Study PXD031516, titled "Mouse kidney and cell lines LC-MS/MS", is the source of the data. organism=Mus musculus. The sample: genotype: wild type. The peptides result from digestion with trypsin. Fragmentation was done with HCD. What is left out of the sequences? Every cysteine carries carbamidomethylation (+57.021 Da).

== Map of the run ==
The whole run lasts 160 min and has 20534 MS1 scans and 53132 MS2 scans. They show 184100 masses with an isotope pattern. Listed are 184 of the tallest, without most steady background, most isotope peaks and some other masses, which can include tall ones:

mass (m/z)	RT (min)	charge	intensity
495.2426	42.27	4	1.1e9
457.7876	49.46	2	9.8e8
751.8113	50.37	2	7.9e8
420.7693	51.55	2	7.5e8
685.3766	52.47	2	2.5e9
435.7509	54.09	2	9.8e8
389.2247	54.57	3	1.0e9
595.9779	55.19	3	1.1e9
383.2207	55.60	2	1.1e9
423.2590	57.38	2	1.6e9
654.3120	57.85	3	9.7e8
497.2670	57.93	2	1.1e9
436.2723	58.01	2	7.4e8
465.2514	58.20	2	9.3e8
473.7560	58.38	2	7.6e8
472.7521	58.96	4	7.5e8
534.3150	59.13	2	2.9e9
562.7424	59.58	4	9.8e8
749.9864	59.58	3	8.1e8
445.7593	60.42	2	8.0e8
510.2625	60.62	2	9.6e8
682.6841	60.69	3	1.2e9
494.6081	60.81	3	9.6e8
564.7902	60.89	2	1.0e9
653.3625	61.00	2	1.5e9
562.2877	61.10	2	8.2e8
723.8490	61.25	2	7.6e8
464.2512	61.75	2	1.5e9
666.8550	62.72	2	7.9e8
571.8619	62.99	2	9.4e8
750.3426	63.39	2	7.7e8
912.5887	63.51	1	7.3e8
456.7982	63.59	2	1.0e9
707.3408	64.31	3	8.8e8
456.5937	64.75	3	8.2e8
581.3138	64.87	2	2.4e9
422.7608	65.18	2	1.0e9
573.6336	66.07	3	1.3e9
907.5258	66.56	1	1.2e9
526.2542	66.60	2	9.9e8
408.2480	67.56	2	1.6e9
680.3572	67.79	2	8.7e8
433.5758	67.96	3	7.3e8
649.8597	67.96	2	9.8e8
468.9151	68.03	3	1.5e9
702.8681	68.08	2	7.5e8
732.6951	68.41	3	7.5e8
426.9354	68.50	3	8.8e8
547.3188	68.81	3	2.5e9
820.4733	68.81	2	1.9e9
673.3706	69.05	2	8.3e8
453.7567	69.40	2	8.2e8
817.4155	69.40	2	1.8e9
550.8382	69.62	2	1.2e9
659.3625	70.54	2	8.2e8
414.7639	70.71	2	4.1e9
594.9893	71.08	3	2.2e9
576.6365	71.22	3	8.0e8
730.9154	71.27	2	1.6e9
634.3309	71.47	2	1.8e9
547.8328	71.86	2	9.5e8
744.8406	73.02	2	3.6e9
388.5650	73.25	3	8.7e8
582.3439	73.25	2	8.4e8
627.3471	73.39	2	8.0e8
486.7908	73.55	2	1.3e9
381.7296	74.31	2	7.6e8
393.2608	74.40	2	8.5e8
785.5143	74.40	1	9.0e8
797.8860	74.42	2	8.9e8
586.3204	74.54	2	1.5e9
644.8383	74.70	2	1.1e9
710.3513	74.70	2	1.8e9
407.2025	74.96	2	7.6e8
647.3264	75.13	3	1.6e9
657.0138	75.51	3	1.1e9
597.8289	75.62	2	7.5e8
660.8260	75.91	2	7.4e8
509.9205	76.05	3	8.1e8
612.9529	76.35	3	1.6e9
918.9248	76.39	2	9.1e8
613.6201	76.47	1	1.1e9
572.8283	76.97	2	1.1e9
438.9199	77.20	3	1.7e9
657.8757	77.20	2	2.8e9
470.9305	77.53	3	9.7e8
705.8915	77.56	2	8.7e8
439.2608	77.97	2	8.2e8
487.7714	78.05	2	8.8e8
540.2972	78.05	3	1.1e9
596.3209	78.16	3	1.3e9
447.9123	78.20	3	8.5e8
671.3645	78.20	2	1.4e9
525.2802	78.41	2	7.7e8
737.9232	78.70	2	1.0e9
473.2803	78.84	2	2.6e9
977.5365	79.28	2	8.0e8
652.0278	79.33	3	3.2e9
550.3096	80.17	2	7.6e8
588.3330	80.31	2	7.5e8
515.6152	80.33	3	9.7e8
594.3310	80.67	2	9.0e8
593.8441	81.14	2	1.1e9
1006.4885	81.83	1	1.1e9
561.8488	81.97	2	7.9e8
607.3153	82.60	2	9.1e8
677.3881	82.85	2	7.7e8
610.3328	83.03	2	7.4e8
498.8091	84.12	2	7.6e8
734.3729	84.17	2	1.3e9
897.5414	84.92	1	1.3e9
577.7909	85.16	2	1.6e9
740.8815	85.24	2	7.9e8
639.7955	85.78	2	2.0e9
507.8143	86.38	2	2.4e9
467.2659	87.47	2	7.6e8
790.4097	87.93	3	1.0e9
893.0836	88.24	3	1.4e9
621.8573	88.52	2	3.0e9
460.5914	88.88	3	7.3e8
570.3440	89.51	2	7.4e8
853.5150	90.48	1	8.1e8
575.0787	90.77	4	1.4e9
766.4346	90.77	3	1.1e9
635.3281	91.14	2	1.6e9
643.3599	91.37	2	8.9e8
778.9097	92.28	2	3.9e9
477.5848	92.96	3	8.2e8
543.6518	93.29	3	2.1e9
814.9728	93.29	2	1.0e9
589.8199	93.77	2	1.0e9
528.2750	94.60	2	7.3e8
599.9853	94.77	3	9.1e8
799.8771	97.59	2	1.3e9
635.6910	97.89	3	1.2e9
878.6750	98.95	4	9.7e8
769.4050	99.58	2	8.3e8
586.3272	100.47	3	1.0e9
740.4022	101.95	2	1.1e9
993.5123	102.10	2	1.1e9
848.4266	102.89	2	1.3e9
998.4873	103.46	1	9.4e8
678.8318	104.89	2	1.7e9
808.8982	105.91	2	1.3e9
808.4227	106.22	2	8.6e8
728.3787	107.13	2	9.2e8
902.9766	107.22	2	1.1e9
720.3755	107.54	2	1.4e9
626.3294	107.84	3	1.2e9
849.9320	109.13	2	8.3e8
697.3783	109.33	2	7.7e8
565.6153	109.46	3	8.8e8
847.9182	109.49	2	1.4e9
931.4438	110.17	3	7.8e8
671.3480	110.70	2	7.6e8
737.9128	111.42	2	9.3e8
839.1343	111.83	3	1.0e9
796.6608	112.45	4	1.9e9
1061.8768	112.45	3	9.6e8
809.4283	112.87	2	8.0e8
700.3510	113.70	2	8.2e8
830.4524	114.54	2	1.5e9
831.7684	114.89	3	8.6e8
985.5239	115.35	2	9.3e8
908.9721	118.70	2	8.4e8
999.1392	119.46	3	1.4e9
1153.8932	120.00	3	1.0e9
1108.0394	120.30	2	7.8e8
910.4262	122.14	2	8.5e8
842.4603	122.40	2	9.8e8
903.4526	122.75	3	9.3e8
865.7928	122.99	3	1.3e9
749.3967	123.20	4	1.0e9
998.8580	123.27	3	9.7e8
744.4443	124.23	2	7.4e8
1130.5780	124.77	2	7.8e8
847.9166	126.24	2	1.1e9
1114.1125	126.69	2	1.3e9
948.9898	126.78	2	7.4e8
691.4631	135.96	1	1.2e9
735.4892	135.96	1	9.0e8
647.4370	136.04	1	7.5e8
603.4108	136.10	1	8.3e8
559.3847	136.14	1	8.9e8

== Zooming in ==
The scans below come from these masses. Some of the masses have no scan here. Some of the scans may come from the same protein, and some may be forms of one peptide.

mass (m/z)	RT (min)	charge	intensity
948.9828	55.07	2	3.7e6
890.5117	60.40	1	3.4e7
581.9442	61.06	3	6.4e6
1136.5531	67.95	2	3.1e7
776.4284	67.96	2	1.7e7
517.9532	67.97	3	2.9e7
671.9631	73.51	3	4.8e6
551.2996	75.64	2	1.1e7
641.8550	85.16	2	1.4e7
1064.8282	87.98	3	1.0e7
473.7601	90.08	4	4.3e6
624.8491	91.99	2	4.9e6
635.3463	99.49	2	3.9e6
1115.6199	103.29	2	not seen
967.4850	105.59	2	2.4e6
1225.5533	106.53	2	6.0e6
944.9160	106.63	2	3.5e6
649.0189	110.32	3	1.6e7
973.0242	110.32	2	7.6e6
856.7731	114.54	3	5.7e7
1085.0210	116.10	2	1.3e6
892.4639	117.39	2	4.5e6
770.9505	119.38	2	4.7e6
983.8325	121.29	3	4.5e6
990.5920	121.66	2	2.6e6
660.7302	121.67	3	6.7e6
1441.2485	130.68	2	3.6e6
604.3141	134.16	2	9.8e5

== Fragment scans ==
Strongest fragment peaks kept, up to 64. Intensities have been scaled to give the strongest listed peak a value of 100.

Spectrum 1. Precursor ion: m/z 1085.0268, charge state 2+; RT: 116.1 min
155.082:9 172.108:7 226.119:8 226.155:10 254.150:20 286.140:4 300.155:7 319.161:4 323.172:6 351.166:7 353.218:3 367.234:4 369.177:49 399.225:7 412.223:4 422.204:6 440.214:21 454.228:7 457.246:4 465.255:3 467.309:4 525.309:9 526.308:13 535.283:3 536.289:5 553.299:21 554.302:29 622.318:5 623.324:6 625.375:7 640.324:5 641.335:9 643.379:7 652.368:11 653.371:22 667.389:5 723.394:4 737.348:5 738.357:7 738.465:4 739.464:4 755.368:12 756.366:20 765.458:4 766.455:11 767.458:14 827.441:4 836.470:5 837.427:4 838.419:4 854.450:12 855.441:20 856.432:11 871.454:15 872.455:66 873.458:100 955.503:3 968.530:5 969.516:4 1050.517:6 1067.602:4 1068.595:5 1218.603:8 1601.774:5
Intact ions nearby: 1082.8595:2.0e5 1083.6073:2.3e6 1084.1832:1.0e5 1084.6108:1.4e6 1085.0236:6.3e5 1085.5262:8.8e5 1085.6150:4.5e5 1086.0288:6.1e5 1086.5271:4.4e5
Peptide call: [+42.0106]-ADPTPQLDAPAPQEVSSEFK (60%)
Ion assignments:
y(9) 1050.517
y(11) 1218.603

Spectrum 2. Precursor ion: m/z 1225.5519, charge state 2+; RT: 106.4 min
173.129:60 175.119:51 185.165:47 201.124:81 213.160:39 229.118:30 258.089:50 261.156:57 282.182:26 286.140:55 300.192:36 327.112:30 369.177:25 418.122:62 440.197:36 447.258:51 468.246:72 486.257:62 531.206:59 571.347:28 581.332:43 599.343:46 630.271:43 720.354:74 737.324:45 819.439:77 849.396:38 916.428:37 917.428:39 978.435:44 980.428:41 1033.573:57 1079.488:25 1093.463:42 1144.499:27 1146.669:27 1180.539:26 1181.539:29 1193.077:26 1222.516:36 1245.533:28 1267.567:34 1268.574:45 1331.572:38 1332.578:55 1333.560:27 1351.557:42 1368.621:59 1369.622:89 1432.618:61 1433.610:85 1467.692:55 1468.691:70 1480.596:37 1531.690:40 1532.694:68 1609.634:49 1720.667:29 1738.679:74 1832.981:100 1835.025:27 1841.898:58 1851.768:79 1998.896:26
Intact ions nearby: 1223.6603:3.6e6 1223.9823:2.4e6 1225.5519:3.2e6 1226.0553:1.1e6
Peptide call: SIVEGIIEEEEEDEEGSESVNK (99%)
Ion assignments:
y(2) 261.156
y(4) 447.258
y(7) 720.354
y(8) 849.396
y(9) 978.435
y(10) 1093.463
y(11) 1222.516
y(12) 1351.557
y(13) 1480.596
y(14) 1609.634
y(15) 1738.679
y(16) 1851.768
b(2) 201.124
b(3) 300.192
b(5) 486.257
b(6) 599.343
y(15)-H2O 1720.667
b(3)-H2O 282.182
b(5)-H2O 468.246
b(6)-H2O 581.332
a(2) 173.129
a(6) 571.347
internal VEG 286.140

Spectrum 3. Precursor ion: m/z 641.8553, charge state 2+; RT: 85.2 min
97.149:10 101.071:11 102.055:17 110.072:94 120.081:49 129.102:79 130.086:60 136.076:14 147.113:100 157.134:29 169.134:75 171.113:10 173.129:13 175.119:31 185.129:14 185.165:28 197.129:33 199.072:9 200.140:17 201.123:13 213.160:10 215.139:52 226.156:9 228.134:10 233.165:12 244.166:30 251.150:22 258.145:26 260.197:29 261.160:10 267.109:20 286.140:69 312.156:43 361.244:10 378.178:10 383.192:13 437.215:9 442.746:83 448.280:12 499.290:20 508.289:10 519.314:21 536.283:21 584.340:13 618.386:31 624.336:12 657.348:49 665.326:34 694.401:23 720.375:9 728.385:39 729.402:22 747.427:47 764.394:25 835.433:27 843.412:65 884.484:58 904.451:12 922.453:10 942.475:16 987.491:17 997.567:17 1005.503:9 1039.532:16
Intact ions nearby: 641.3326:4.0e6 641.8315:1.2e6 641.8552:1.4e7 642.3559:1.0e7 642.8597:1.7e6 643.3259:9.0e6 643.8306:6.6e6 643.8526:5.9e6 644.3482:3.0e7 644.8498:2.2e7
Peptide call: DGLLHEVASTLK (99%)
Ion assignments:
y(1) 147.113
y(2) 260.197
y(3) 361.244
y(4) 448.280
y(5) 519.314
y(6) 618.386
y(7) 747.427
y(8) 884.484
y(8)++ 442.746
y(9) 997.567
y(9)++ 499.290
y(11)++ 584.340
b(3) 286.140
b(5) 536.283
b(6) 665.326
b(7) 764.394
b(8) 835.433
y(1)-H2O 129.102
y(1)-NH3 130.086
b(9)-H2O 904.451
b(10)-H2O 1005.503
a(3) 258.145
a(5) 508.289
internal GL 171.113
internal TL-H2O 197.129
internal TL 215.139
internal LH 251.150
internal HE 267.109
internal HEVA 437.215
E immonium 102.055
H immonium 110.072
Probably mixed in: EIPVDAPWQAR, 2+, precursor 641.34. Ions: y(1) 175.119, y(5) 657.348, y(6) 728.385, y(7) 843.412, y(8) 942.475, y(9) 1039.532

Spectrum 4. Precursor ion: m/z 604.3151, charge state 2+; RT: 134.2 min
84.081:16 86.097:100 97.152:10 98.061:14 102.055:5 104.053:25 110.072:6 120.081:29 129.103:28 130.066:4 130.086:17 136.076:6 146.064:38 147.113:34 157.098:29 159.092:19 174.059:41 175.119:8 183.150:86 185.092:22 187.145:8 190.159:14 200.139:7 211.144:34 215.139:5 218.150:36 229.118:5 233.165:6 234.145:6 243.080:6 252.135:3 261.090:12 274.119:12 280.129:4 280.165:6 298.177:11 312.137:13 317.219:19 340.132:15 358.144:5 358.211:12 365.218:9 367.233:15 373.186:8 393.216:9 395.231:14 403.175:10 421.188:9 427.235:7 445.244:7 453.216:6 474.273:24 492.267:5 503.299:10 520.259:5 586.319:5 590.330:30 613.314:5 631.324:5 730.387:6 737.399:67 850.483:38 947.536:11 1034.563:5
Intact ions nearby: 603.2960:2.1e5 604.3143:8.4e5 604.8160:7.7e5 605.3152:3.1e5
Peptide call: [+42.0106]-MSPLFSWVAK (99%)
Ion assignments:
y(1) 147.113
y(2) 218.150
y(3) 317.219
y(4) 503.299
y(5) 590.330
y(6) 737.399
y(7) 850.483
y(8) 947.536
y(8)++ 474.273
y(9) 1034.563
b(1) 174.059
b(2) 261.090
b(3) 358.144
y(1)-H2O 129.103
y(1)-NH3 130.086
y(2)-H2O 200.139
b(2)-H2O 243.080
b(3)-H2O 340.132
b(4)-H2O 453.216
a(1) 146.064
internal SP-CO 157.098
internal PL-CO 183.150
internal SP 185.092
internal PL 211.144
internal SW 274.119
internal SPL-H2O 280.165
internal SPL 298.177
internal PLF 358.211
internal SWV 373.186
internal FSW-H2O 403.175
internal FSW 421.188
internal SPLF 445.244
internal FSWV 520.259
internal PLFSW 631.324
K-NH3 immonium 84.081
L/I immonium 86.097
M immonium 104.053
F immonium 120.081
W immonium 159.092

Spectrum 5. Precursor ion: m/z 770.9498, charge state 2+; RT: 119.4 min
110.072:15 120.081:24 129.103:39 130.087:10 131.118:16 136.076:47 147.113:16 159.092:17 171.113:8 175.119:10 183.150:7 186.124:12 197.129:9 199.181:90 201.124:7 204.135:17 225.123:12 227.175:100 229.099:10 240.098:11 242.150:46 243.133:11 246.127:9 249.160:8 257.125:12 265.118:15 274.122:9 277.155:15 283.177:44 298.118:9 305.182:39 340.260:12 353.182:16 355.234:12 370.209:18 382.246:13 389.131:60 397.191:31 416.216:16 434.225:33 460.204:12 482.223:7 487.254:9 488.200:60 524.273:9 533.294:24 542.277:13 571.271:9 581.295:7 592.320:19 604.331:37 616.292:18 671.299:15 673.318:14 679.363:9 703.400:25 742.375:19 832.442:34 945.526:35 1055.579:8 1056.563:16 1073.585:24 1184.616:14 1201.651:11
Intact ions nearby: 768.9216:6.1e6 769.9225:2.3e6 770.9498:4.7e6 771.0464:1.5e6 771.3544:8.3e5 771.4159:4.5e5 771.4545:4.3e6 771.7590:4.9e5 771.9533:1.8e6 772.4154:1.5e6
Peptide call: LLLQQLEVAVETGK (99%)
Ion assignments:
y(1) 147.113
y(2) 204.135
y(3) 305.182
y(4) 434.225
y(5) 533.294
y(6) 604.331
y(7) 703.400
y(8) 832.442
y(9) 945.526
y(10) 1073.585
y(11) 1201.651
b(2) 227.175
b(3) 340.260
y(1)-H2O 129.103
y(1)-NH3 130.087
y(2)-H2O 186.124
y(4)-H2O 416.216
y(10)-H2O 1055.579
y(10)-NH3 1056.563
y(11)-NH3 1184.616
y(11)-H2O++ 592.320
a(2) 199.181
internal VA 171.113
internal LE-H2O 225.123
internal LQ 242.150
internal LE 243.133
internal QQ 257.125
internal LLQ 355.234
internal LQQ 370.209

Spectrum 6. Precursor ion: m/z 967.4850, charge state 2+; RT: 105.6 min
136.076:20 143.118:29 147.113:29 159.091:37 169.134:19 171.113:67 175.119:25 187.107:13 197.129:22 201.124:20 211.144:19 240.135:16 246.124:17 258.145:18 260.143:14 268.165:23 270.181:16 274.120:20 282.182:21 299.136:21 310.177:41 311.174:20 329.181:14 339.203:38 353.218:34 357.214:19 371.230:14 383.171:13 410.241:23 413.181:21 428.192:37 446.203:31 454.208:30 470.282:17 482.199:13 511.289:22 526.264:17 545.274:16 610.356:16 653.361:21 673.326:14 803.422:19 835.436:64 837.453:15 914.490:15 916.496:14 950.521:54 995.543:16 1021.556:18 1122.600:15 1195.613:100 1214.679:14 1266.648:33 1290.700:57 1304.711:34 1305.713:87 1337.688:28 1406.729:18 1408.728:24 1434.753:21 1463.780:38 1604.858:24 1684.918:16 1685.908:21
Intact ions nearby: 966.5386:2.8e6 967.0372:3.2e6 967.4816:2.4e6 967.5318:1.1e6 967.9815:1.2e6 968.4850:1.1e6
Peptide call: EPSWGSPATAPYSLETLK (90%)
Ion assignments:
y(1) 147.113
y(8) 950.521
y(9) 1021.556
y(9)++ 511.289
y(10) 1122.600
y(12) 1290.700
y(14) 1434.753
b(4)-H2O 482.199
Y immonium 136.076
W immonium 159.091
Probably mixed in: AVGTPVAAAPSSSFTPGFLR, 2+, precursor 967.01. Ions: b(2) 171.113, y(1) 175.119, b(4) 329.181, y(11) 1195.613, y(12) 1266.648, y(13) 1337.688, y(14) 1408.728

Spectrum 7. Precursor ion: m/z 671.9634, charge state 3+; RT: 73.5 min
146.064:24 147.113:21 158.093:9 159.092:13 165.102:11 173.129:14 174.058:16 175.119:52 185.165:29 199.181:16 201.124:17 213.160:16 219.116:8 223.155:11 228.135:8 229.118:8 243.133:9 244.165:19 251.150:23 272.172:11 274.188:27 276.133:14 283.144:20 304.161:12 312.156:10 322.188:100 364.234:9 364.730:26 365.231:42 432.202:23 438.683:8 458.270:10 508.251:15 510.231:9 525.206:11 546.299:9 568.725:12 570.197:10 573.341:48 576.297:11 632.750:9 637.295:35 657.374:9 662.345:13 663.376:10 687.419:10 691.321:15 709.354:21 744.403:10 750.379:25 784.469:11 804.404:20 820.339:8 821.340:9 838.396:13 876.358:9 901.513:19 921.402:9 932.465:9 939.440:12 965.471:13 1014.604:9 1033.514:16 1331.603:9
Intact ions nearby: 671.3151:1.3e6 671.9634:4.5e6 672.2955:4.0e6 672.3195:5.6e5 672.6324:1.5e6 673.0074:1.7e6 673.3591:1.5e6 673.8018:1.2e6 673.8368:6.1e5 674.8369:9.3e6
Peptide call: [+42.0106]-MSGDHLHNDSQIEADFR (99%)
Ion assignments:
y(1) 175.119
y(2) 322.188
y(4) 508.251
y(5) 637.295
y(6) 750.379
y(8) 965.471
y(11) 1331.603
b(1) 174.058
b(5) 570.197
b(7) 820.339
b(9)++ 525.206
b(10)++ 568.725
b(11)++ 632.750
y(1)-NH3 158.093
a(1) 146.064

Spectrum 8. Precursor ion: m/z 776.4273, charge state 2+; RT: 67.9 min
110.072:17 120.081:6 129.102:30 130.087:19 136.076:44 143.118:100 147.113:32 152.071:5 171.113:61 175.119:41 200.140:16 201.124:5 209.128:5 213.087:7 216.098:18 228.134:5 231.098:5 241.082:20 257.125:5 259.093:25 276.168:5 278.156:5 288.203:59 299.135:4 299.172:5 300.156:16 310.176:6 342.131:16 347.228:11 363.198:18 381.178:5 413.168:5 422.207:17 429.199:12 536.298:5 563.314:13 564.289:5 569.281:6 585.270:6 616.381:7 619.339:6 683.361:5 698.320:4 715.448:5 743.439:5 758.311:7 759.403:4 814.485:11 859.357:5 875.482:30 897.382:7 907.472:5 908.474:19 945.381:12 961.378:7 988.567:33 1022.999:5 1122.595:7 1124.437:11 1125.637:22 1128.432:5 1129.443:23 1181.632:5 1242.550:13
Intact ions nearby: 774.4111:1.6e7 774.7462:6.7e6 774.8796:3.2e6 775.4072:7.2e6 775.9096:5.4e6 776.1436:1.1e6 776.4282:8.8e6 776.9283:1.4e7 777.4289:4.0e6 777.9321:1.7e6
Peptide call: GLQQHLCVVQLTR (99%)
Ion assignments:
y(1) 175.119
y(2) 276.168
y(5) 616.381
y(6) 715.448
y(7) 875.482
y(8) 988.567
y(9) 1125.637
y(9)++ 563.314
b(2) 171.113
b(3) 299.172
b(5) 564.289
a(2) 143.118
a(5) 536.298
H immonium 110.072

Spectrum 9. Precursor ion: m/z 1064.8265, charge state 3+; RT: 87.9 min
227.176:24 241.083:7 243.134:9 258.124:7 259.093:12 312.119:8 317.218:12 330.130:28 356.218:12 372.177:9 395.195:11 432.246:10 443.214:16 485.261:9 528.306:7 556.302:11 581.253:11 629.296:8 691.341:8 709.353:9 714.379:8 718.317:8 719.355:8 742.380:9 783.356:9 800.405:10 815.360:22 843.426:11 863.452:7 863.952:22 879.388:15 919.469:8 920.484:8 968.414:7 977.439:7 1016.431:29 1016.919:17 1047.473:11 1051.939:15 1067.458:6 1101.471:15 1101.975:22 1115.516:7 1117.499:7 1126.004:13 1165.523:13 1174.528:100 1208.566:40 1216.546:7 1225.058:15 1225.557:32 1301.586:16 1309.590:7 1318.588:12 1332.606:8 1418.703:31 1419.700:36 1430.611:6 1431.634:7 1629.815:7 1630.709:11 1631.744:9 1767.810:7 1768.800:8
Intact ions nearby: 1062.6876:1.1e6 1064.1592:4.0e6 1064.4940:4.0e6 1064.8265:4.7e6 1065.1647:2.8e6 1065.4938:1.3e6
Peptide call: LIEEAWTPPAEGEHSLEGEVHCSAEDAVK with an M+2 precursor (99%)
Ion assignments:
y(3) 317.218
y(4) 432.246
y(7) 719.355
y(8) 879.388
y(9) 1016.431
y(10) 1115.516
y(12) 1301.586
y(13) 1430.611
y(15) 1630.709
y(16) 1767.810
y(18)++ 977.439
y(21)++ 1126.004
y(22)++ 1174.528
y(23)++ 1225.058
b(2) 227.176
b(3) 356.218
b(4) 485.261
b(5) 556.302
b(6) 742.380
b(7) 843.426
y(18)-H2O++ 968.414
y(21)-NH3++ 1117.499
y(22)-H2O++ 1165.523
y(23)-NH3++ 1216.546
y(24)-NH3++ 1309.590
a(5) 528.306
a(6) 714.379
internal EE-H2O 241.083
internal IE 243.134
internal AW 258.124
internal EE 259.093
internal EEA-H2O 312.119
internal EEA 330.130
internal IEE 372.177
internal PPAE 395.195
internal IEEA 443.214
internal PPAEGE 581.253
y(23)++ isotope 1225.557
y(16) isotope 1768.800

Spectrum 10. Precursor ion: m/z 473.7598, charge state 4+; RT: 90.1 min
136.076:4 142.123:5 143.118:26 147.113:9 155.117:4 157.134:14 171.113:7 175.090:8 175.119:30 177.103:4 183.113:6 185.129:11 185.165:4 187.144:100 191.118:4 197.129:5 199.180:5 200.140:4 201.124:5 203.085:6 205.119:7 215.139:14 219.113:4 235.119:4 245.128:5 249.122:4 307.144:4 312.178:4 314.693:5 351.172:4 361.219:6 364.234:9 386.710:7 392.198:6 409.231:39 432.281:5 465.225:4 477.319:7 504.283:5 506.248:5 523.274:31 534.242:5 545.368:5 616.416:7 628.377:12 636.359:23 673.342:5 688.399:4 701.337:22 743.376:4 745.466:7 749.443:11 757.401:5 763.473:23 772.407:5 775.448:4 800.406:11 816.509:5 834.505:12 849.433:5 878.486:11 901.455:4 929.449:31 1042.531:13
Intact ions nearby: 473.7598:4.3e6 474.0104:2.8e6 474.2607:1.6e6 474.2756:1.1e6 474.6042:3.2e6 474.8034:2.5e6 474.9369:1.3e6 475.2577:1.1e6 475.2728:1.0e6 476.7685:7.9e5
Peptide call: TLGNGRPFAVELLNPHR with an M+1 precursor (90%)
Ion assignments:
y(1) 175.119
y(2) 312.178
y(3) 409.231
y(3)++ 205.119
y(4) 523.274
y(5) 636.359
y(6) 749.443
y(7) 878.486
b(2) 215.139
y(4)-NH3 506.248
b(2)-H2O 197.129
a(2) 187.144
internal LG-CO 143.118
internal LG 171.113
internal FA-CO 191.118
internal FA 219.113
internal PH 235.119
internal PF 245.128
Probably mixed in: IAFAITAIK, 2+, precursor 474.30. Ions: y(1) 147.113, b(2) 185.129, y(4) 432.281, y(5) 545.368, y(7) 763.473, y(8) 834.505

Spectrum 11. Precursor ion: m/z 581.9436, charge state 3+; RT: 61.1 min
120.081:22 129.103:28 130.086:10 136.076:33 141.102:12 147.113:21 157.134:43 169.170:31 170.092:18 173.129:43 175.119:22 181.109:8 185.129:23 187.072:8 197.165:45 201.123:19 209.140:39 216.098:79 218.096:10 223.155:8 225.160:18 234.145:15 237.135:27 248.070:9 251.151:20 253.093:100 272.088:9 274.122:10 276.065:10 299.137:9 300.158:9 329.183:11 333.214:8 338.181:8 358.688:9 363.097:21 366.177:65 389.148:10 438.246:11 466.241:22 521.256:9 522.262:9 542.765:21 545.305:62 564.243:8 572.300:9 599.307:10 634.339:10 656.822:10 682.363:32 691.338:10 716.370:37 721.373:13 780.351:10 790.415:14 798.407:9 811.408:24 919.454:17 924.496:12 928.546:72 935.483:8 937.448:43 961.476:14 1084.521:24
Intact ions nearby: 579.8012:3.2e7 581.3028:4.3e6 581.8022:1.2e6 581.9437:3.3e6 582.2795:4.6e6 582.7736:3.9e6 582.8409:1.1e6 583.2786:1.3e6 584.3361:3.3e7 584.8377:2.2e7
Peptide call: LASCDICLEHPSVSR (99%)
Ion assignments:
y(1) 175.119
y(5) 545.305
y(6) 682.363
y(7) 811.408
y(8) 924.496
y(9) 1084.521
y(9)++ 542.765
y(10)++ 599.307
y(11)++ 656.822
y(13)++ 780.351
b(2) 185.129
a(2) 157.134
internal SCD 363.097
internal CDI 389.148

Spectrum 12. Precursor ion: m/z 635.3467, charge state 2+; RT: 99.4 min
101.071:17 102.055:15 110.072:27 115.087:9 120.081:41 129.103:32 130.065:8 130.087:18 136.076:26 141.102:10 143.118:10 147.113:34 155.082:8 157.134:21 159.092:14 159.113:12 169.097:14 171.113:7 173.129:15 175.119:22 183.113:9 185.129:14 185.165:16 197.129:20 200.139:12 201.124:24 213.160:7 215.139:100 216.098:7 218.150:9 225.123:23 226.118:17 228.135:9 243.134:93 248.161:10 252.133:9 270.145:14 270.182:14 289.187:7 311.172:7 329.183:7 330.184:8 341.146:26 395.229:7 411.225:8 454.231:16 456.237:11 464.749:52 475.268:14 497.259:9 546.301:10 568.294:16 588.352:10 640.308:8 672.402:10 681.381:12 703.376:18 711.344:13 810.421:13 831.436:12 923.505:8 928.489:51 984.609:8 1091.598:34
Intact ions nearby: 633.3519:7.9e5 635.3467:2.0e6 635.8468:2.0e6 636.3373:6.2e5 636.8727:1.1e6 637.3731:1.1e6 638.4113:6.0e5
Peptide call: ELVPQDLWAAK (99%)
Ion assignments:
y(1) 147.113
y(2) 218.150
y(3) 289.187
y(4) 475.268
y(5) 588.352
y(6) 703.376
y(7) 831.436
y(8) 928.489
y(8)++ 464.749
b(2) 243.134
y(1)-H2O 129.103
y(1)-NH3 130.087
y(2)-H2O 200.139
y(2)-NH3 201.124
y(8)-NH3++ 456.237
b(2)-H2O 225.123
a(1) 102.055
a(2) 215.139
internal LV-CO 185.165
internal VP 197.129
internal LV 213.160
internal PQ 226.118
internal PQD 341.146
internal PQDL 454.231
internal PQDLW 640.308
internal PQDLWA 711.344
Q immonium 101.071
W immonium 159.092
Probably mixed in: ISSVQSIVPALEIANAHR, 3+, precursor 635.69. Ions: y(1) 175.119, y(4) 497.259, y(5) 568.294, y(6) 681.381, y(7) 810.421, y(8) 923.505, y(10) 1091.598

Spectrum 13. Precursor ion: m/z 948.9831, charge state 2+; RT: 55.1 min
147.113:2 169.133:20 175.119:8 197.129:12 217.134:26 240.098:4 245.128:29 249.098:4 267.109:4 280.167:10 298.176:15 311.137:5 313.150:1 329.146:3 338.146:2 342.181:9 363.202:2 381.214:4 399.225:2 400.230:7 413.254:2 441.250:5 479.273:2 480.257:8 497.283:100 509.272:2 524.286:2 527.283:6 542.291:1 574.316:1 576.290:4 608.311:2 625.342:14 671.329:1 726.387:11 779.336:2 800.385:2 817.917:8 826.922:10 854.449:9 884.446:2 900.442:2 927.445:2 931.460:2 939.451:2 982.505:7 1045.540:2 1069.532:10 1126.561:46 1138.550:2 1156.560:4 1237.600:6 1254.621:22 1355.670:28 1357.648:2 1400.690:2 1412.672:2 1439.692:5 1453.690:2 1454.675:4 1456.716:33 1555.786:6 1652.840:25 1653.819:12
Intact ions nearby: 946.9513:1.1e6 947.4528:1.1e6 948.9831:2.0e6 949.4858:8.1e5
Peptide call: PFPVTTQGSQQTQPPQR (99%)
Ion assignments:
y(1) 175.119
y(3) 400.230
y(4) 497.283
y(5) 625.342
y(6) 726.387
y(7) 854.449
y(8) 982.505
y(9) 1069.532
y(10) 1126.561
y(11) 1254.621
y(12) 1355.670
y(13) 1456.716
y(14) 1555.786
y(15) 1652.840
y(15)++ 826.922
b(2) 245.128
b(3) 342.181
b(4) 441.250
b(13) 1400.690
y(4)-H2O 479.273
y(4)-NH3 480.257
y(5)-NH3 608.311
y(11)-NH3 1237.600
y(13)-NH3 1439.692
y(15)-H2O++ 817.917
b(5)-H2O 524.286
a(2) 217.134
a(4) 413.254
internal PV-CO 169.133
internal PV 197.129
internal PVT-H2O 280.167
internal PVT 298.176
internal PVTT 399.225
internal PVTTQ 527.283

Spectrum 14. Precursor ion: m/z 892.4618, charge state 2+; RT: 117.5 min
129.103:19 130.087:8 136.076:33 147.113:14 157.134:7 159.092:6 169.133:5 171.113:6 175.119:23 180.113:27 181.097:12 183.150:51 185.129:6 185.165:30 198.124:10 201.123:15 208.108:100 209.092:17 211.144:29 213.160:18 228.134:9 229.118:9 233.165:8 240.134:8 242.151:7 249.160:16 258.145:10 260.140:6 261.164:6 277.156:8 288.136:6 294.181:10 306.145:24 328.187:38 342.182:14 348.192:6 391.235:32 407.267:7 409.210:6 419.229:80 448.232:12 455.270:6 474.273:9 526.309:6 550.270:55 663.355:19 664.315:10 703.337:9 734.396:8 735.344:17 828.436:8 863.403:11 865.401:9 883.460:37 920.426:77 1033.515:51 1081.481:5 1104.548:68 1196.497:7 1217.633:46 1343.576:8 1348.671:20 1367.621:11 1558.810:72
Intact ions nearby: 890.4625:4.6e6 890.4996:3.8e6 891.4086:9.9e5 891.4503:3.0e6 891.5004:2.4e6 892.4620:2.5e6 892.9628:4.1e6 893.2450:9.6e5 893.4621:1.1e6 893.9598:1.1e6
Peptide call: QPPLMLALGQASECLR (99%)
Ion assignments:
y(1) 175.119
y(3) 448.232
y(5) 664.315
y(6) 735.344
y(7) 863.403
y(8) 920.426
y(9) 1033.515
y(10) 1104.548
y(11) 1217.633
y(12) 1348.671
y(14) 1558.810
y(15)++ 828.436
b(2)-H2O 208.108
b(2)-NH3 209.092
b(3)-NH3 306.145
b(4)-NH3 419.229
b(5)-NH3 550.270
b(6)-NH3 663.355
b(7)-NH3 734.396
a(2) 198.124
precursor-H2O++ 883.460
internal LA-CO 157.134
internal LG 171.113
internal PL-CO 183.150
internal LA 185.129
internal PL 211.144
internal ALG 242.151
internal PLML 455.270
internal PLMLA 526.309

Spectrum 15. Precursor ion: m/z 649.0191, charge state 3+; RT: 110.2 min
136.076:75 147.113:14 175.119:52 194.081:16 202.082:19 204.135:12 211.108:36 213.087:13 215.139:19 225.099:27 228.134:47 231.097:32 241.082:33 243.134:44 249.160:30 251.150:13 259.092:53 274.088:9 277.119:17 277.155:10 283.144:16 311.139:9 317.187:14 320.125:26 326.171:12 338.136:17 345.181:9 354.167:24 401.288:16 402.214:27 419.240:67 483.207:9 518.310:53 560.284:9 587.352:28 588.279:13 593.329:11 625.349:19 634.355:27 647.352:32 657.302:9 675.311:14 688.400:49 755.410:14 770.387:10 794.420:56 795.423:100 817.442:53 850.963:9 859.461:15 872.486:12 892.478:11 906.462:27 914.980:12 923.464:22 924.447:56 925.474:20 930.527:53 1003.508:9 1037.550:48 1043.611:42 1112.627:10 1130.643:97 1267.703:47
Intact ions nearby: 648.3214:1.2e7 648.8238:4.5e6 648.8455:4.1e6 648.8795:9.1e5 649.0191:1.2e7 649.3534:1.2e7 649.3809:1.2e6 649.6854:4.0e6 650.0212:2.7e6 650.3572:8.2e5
Peptide call: VQSSYLHSLLETGELLR (99%)
Ion assignments:
y(1) 175.119
y(3) 401.288
y(5) 587.352
y(6) 688.400
y(7) 817.442
y(8) 930.527
y(9) 1043.611
y(10) 1130.643
y(11) 1267.703
y(11)++ 634.355
y(15)++ 859.461
b(2) 228.134
y(10)-H2O 1112.627
y(11)-H2O++ 625.349
y(16)-NH3++ 914.980
b(2)-NH3 211.108
internal SSY-H2O 320.125
internal SSY 338.136
Y immonium 136.076

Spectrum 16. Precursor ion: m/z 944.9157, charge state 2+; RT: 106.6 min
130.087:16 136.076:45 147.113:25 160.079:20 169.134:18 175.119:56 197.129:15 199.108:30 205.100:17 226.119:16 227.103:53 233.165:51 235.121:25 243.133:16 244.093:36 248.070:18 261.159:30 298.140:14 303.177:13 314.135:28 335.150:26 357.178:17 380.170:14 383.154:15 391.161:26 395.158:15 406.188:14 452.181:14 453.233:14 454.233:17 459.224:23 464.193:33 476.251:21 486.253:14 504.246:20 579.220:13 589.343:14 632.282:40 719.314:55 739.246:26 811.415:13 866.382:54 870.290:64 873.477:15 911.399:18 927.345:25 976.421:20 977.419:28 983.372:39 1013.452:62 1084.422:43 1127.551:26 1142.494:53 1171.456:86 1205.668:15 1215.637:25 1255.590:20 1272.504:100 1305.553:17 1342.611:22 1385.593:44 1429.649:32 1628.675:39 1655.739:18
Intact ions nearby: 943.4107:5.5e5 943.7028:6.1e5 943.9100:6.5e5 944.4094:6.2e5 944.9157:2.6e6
Peptide call: IFGGELTSTIMCDECR (99%)
Ion assignments:
y(1) 175.119
y(2) 335.150
y(3) 464.193
y(4) 579.220
y(5) 739.246
y(6) 870.290
y(7) 983.372
y(8) 1084.422
y(9) 1171.456
y(10) 1272.504
y(11) 1385.593
y(14) 1628.675
b(2) 261.159
b(5) 504.246
a(2) 233.165
a(5) 476.251
internal GGE 244.093
internal GGEL 357.178
internal FGGE 391.161

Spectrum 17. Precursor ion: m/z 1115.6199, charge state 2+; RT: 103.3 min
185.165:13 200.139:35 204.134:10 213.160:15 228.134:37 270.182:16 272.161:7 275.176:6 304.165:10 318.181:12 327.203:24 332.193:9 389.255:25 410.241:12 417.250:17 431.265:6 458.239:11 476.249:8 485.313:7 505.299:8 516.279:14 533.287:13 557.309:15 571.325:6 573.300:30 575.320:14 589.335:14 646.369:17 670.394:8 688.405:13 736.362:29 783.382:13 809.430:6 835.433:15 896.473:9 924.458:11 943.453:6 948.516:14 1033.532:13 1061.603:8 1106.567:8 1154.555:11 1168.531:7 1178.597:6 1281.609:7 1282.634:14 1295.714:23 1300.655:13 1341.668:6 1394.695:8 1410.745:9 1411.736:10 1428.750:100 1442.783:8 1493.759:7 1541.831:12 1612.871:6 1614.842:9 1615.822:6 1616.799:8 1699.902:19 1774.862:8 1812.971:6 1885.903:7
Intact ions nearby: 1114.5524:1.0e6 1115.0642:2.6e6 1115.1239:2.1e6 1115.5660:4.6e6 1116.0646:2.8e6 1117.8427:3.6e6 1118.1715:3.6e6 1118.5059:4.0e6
Peptide call: LVGFISAIPANIHIYDTEKK with an M+1 precursor (99%)
Ion assignments:
y(4) 505.299
y(6) 783.382
y(7) 896.473
y(8) 1033.532
y(12) 1428.750
y(13) 1541.831
y(14) 1612.871
y(15) 1699.902
b(2) 213.160
b(3) 270.182
b(4) 417.250
b(7) 688.405
y(12)-H2O 1410.745
b(7)-H2O 670.394
a(2) 185.165
a(4) 389.255
internal ISA 272.161
internal VGF 304.165
internal GFI 318.181
internal PANIH 533.287
internal PANIHI 646.369
y(12)-H2O isotope 1411.736

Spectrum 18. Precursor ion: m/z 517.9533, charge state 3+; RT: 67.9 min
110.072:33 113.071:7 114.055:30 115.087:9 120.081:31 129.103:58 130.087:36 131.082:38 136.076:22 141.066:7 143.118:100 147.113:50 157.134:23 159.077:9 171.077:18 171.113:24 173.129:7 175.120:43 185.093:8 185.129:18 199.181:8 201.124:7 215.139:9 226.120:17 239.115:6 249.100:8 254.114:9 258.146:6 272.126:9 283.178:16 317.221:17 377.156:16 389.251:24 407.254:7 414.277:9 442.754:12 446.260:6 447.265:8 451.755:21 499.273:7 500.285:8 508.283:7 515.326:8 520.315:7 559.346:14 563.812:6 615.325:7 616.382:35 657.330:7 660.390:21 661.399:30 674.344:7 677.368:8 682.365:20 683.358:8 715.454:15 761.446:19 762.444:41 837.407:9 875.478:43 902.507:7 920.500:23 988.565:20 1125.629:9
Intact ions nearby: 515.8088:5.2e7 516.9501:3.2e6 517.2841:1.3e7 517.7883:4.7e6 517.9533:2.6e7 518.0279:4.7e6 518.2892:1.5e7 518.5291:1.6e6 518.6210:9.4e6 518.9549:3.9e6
The same neutral mass as scan 8, in a different charge state and at about the same time. Recurring here: that scan's b(2), y(1), y(5), y(6), y(7), y(8) and y(9).
Peptide call: GLQQHLCVVQLTR (99%)
Ion assignments:
y(1) 175.120
y(3) 389.251
y(5) 616.382
y(6) 715.454
y(7) 875.478
y(8) 988.565
y(9) 1125.629
b(2) 171.113
b(6) 677.368
b(7) 837.407
y(4)-NH3 500.285
y(11)-H2O++ 682.365
a(2) 143.118
H immonium 110.072

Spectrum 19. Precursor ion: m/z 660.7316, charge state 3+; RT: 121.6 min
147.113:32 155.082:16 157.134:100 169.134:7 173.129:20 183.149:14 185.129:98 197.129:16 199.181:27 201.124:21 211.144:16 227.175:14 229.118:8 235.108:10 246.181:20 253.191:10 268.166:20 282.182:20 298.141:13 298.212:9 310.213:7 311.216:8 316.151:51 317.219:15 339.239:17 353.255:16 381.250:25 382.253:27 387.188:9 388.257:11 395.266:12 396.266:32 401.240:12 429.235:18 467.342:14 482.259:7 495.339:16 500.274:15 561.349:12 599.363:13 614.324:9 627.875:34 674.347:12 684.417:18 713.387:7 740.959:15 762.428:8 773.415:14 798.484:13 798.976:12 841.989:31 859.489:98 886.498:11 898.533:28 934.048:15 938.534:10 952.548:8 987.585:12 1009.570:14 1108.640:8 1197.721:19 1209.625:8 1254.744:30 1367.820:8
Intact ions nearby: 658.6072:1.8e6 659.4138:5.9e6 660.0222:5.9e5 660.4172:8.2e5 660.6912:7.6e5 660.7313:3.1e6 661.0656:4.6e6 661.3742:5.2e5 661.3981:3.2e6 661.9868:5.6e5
Peptide call: LALSDLLGPLKPSSSLAAVK (99%)
Ion assignments:
y(1) 147.113
y(2) 246.181
y(3) 317.219
y(4) 388.257
y(9) 859.489
y(10) 987.585
y(12) 1197.721
y(12)++ 599.363
y(13) 1254.744
y(13)++ 627.875
y(14) 1367.820
y(14)++ 684.417
y(15)++ 740.959
y(17)++ 841.989
y(18)++ 898.533
y(19)++ 934.048
b(2) 185.129
b(3) 298.212
b(5) 500.274
b(11)++ 561.349
b(5)-H2O 482.259
a(2) 157.134
internal GP 155.082
internal LS-CO 173.129
internal PL-CO 183.149
internal LL-CO 199.181
internal LS 201.124
internal PL 211.144
internal LL 227.175
internal DL 229.118
internal LGP 268.166
internal LSD-H2O 298.141
internal LSD 316.151
internal PLK 339.239
internal LLGP 381.250
internal ALSD 387.188
internal LSDL 429.235

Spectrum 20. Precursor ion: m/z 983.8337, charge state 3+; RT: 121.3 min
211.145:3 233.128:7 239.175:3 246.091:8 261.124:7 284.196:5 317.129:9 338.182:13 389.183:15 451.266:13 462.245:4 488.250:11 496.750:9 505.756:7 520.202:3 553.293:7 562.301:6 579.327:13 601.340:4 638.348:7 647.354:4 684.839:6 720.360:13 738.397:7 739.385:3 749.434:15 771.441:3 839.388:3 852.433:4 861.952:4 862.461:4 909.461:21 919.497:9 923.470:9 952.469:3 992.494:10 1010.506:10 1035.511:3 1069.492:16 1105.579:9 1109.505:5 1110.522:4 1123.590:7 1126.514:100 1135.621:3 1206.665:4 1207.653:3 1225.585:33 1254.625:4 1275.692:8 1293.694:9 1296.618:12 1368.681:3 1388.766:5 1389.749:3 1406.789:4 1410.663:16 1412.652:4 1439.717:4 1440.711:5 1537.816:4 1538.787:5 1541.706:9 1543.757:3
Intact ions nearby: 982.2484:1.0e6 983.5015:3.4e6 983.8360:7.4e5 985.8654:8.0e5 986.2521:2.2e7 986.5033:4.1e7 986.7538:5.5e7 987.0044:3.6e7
Peptide call: LGIPYQVIHNASIMNAVGCCGLQLYR with an M+2 precursor (99%)
Ion assignments:
y(2) 338.182
y(3) 451.266
y(4) 579.327
y(6) 749.434
y(7) 909.461
y(8) 1069.492
y(9) 1126.514
y(10) 1225.585
y(11) 1296.618
y(12) 1410.663
y(13) 1541.706
b(3) 284.196
b(7) 771.441
b(10) 1135.621
b(11) 1206.665
b(12) 1293.694
b(12)++ 647.354
b(13) 1406.789
b(14) 1537.816
b(16)++ 861.952
y(4)-NH3 562.301
b(12)-H2O 1275.692
b(12)-H2O++ 638.348
b(13)-H2O 1388.766
b(13)-NH3 1389.749
internal IP 211.145
internal PY-CO 233.128
internal MN 246.091
internal PY 261.124
internal MNA 317.129
internal PYQ 389.183
internal PYQV 488.250
internal PYQVIH 738.397
b(16)++ isotope 862.461

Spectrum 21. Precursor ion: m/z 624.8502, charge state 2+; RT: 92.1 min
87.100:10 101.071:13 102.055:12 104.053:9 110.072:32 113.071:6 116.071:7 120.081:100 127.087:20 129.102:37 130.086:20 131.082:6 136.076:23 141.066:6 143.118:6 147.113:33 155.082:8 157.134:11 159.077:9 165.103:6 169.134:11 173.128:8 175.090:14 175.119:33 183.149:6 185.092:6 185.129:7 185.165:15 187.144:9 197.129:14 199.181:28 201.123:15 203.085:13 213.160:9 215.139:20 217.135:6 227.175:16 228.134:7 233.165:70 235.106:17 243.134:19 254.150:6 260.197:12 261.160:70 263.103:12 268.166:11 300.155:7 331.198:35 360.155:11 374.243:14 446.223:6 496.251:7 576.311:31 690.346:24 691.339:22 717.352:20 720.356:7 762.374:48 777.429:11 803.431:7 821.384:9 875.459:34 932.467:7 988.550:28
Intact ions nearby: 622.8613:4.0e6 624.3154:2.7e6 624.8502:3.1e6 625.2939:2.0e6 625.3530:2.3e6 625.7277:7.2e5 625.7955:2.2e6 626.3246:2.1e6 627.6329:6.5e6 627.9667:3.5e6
Peptide call: FLLLADSNTVR (99%)
Ion assignments:
y(1) 175.119
y(5) 576.311
y(6) 691.339
y(7) 762.374
y(8) 875.459
y(9) 988.550
b(2) 261.160
b(3) 374.243
a(2) 233.165
F immonium 120.081
Probably mixed in: ADIEMPFDPSK, 2+, precursor 625.30. Ions: y(1) 147.113, b(3) 300.155, y(3) 331.198, y(4) 446.223, y(6) 690.346, y(7) 821.384

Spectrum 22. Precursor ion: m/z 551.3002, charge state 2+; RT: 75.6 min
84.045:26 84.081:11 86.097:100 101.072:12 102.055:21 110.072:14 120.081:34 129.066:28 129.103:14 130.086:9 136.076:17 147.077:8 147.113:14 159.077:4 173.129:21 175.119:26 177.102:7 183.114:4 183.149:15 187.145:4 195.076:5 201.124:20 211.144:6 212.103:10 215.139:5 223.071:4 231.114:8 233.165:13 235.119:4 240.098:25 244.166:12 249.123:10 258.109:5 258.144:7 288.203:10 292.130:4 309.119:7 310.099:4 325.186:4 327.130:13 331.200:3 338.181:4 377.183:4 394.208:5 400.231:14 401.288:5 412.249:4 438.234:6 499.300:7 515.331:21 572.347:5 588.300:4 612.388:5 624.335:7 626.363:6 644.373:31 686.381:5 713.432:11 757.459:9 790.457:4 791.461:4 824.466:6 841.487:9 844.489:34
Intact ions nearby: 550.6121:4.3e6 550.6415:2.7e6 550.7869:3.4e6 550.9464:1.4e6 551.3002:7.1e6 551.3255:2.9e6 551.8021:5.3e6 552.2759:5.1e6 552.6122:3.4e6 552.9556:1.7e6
Peptide call: EQSLENLIR (99%)
Ion assignments:
y(1) 175.119
y(2) 288.203
y(3) 401.288
y(4) 515.331
y(5) 644.373
y(6) 757.459
y(7) 844.489
b(2) 258.109
y(5)-H2O 626.363
b(2)-H2O 240.098
b(3)-H2O 327.130
a(1) 102.055
E-H2O immonium 84.045
L/I immonium 86.097
Q immonium 101.072

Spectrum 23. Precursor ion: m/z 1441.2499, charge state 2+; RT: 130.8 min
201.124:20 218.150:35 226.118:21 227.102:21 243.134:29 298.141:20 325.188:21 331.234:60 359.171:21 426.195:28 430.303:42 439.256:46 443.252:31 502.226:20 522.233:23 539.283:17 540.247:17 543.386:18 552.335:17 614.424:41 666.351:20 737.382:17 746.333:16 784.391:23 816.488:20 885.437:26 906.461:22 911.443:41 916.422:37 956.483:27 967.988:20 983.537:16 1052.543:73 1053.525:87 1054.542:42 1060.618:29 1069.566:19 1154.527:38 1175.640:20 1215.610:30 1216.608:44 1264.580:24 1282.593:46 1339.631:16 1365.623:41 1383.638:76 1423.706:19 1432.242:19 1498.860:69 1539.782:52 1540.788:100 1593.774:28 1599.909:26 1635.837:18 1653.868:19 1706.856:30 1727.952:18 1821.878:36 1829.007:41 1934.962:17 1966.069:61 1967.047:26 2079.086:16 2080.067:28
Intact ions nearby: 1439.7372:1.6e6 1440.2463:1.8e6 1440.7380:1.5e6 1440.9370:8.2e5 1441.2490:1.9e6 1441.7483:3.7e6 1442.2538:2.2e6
Peptide call: AAYSFYNVHTQTPLLDLMSDALVLAK (99%)
Ion assignments:
y(2) 218.150
y(3) 331.234
y(4) 430.303
y(5) 543.386
y(6) 614.424
y(8) 816.488
y(10) 1060.618
y(11) 1175.640
y(14) 1498.860
y(15) 1599.909
y(16) 1727.952
y(17) 1829.007
y(18) 1966.069
y(18)++ 983.537
b(5) 540.247
b(8) 916.422
b(10) 1154.527
b(11) 1282.593
b(12) 1383.638
b(14) 1593.774
b(15) 1706.856
b(16) 1821.878
b(16)++ 911.443
b(17) 1934.962
b(17)++ 967.988
y(2)-NH3 201.124
b(5)-H2O 522.233
b(11)-H2O 1264.580
b(12)-H2O 1365.623
precursor-H2O++ 1432.242
internal PLLD 439.256

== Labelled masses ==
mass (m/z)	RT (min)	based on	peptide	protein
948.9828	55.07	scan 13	PFPVTTQGSQQTQPPQR	Papola
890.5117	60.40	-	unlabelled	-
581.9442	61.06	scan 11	LASCDICLEHPSVSR	Slc4a1ap
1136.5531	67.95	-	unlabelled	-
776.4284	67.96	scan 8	GLQQHLCVVQLTR	Naa25
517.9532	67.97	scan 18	GLQQHLCVVQLTR	Naa25
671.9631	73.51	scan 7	[+42.0106]-MSGDHLHNDSQIEADFR	Top1
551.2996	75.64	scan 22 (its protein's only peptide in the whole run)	EQSLENLIR	Dph5 (rests on one peptide)
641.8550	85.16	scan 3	DGLLHEVASTLK	Arhgef5
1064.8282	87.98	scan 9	LIEEAWTPPAEGEHSLEGEVHCSAEDAVK with an M+2 precursor	Naa25
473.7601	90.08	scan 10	TLGNGRPFAVELLNPHR with an M+1 precursor	-
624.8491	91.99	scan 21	FLLLADSNTVR	Stambpl1
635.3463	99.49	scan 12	ELVPQDLWAAK	Ints10
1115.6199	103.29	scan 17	LVGFISAIPANIHIYDTEKK with an M+1 precursor	Nmt1
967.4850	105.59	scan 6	EPSWGSPATAPYSLETLK	Slc4a1ap
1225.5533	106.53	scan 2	SIVEGIIEEEEEDEEGSESVNK	Ppme1
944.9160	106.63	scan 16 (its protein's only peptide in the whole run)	IFGGELTSTIMCDECR	Usp16 (rests on one peptide)
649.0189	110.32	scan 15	VQSSYLHSLLETGELLR	Naa25
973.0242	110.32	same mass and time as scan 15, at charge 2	VQSSYLHSLLETGELLR	Naa25
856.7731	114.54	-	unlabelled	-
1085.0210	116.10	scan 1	[+42.0106]-ADPTPQLDAPAPQEVSSEFK (uncertain)	Slc4a1ap, if the peptide is right
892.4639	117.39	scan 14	QPPLMLALGQASECLR	Ranbp10
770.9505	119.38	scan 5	LLLQQLEVAVETGK	Naa25
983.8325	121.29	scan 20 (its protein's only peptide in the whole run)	LGIPYQVIHNASIMNAVGCCGLQLYR with an M+2 precursor	Dph5 (rests on one peptide)
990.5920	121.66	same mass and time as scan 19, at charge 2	LALSDLLGPLKPSSSLAAVK	Utp14a
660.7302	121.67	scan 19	LALSDLLGPLKPSSSLAAVK	Utp14a
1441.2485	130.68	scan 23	AAYSFYNVHTQTPLLDLMSDALVLAK	Nmt1
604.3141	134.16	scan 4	[+42.0106]-MSPLFSWVAK	Tbc1d1

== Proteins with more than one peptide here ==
- Scans 5, 8, 9, 15 and 18: 4 peptides of N-alpha-acetyltransferase 25, NatB auxiliary subunit (Naa25, Q8BWZ3). These scans cover residues 276-304, 410-422, 729-742 and 945-961 of its 972 residues.
- Scans 6 and 11: 2 peptides of Solute carrier family 4 (anion exchanger), member 1, adaptor protein (Slc4a1ap, E9PX68). These scans cover residues 102-119 and 140-154 of its 744 residues. Scan 1 may belong here too.
- Scans 17 and 23: 2 peptides of Glycylpeptide N-tetradecanoyltransferase 1 (Nmt1, O70310). These scans cover residues 222-241 and 418-443 of its 496 residues.
- Scans 20 and 22: 2 peptides of Diphthine methyl ester synthase (Dph5, Q9CWQ0). These scans cover residues 101-126 and 169-177 of its 281 residues.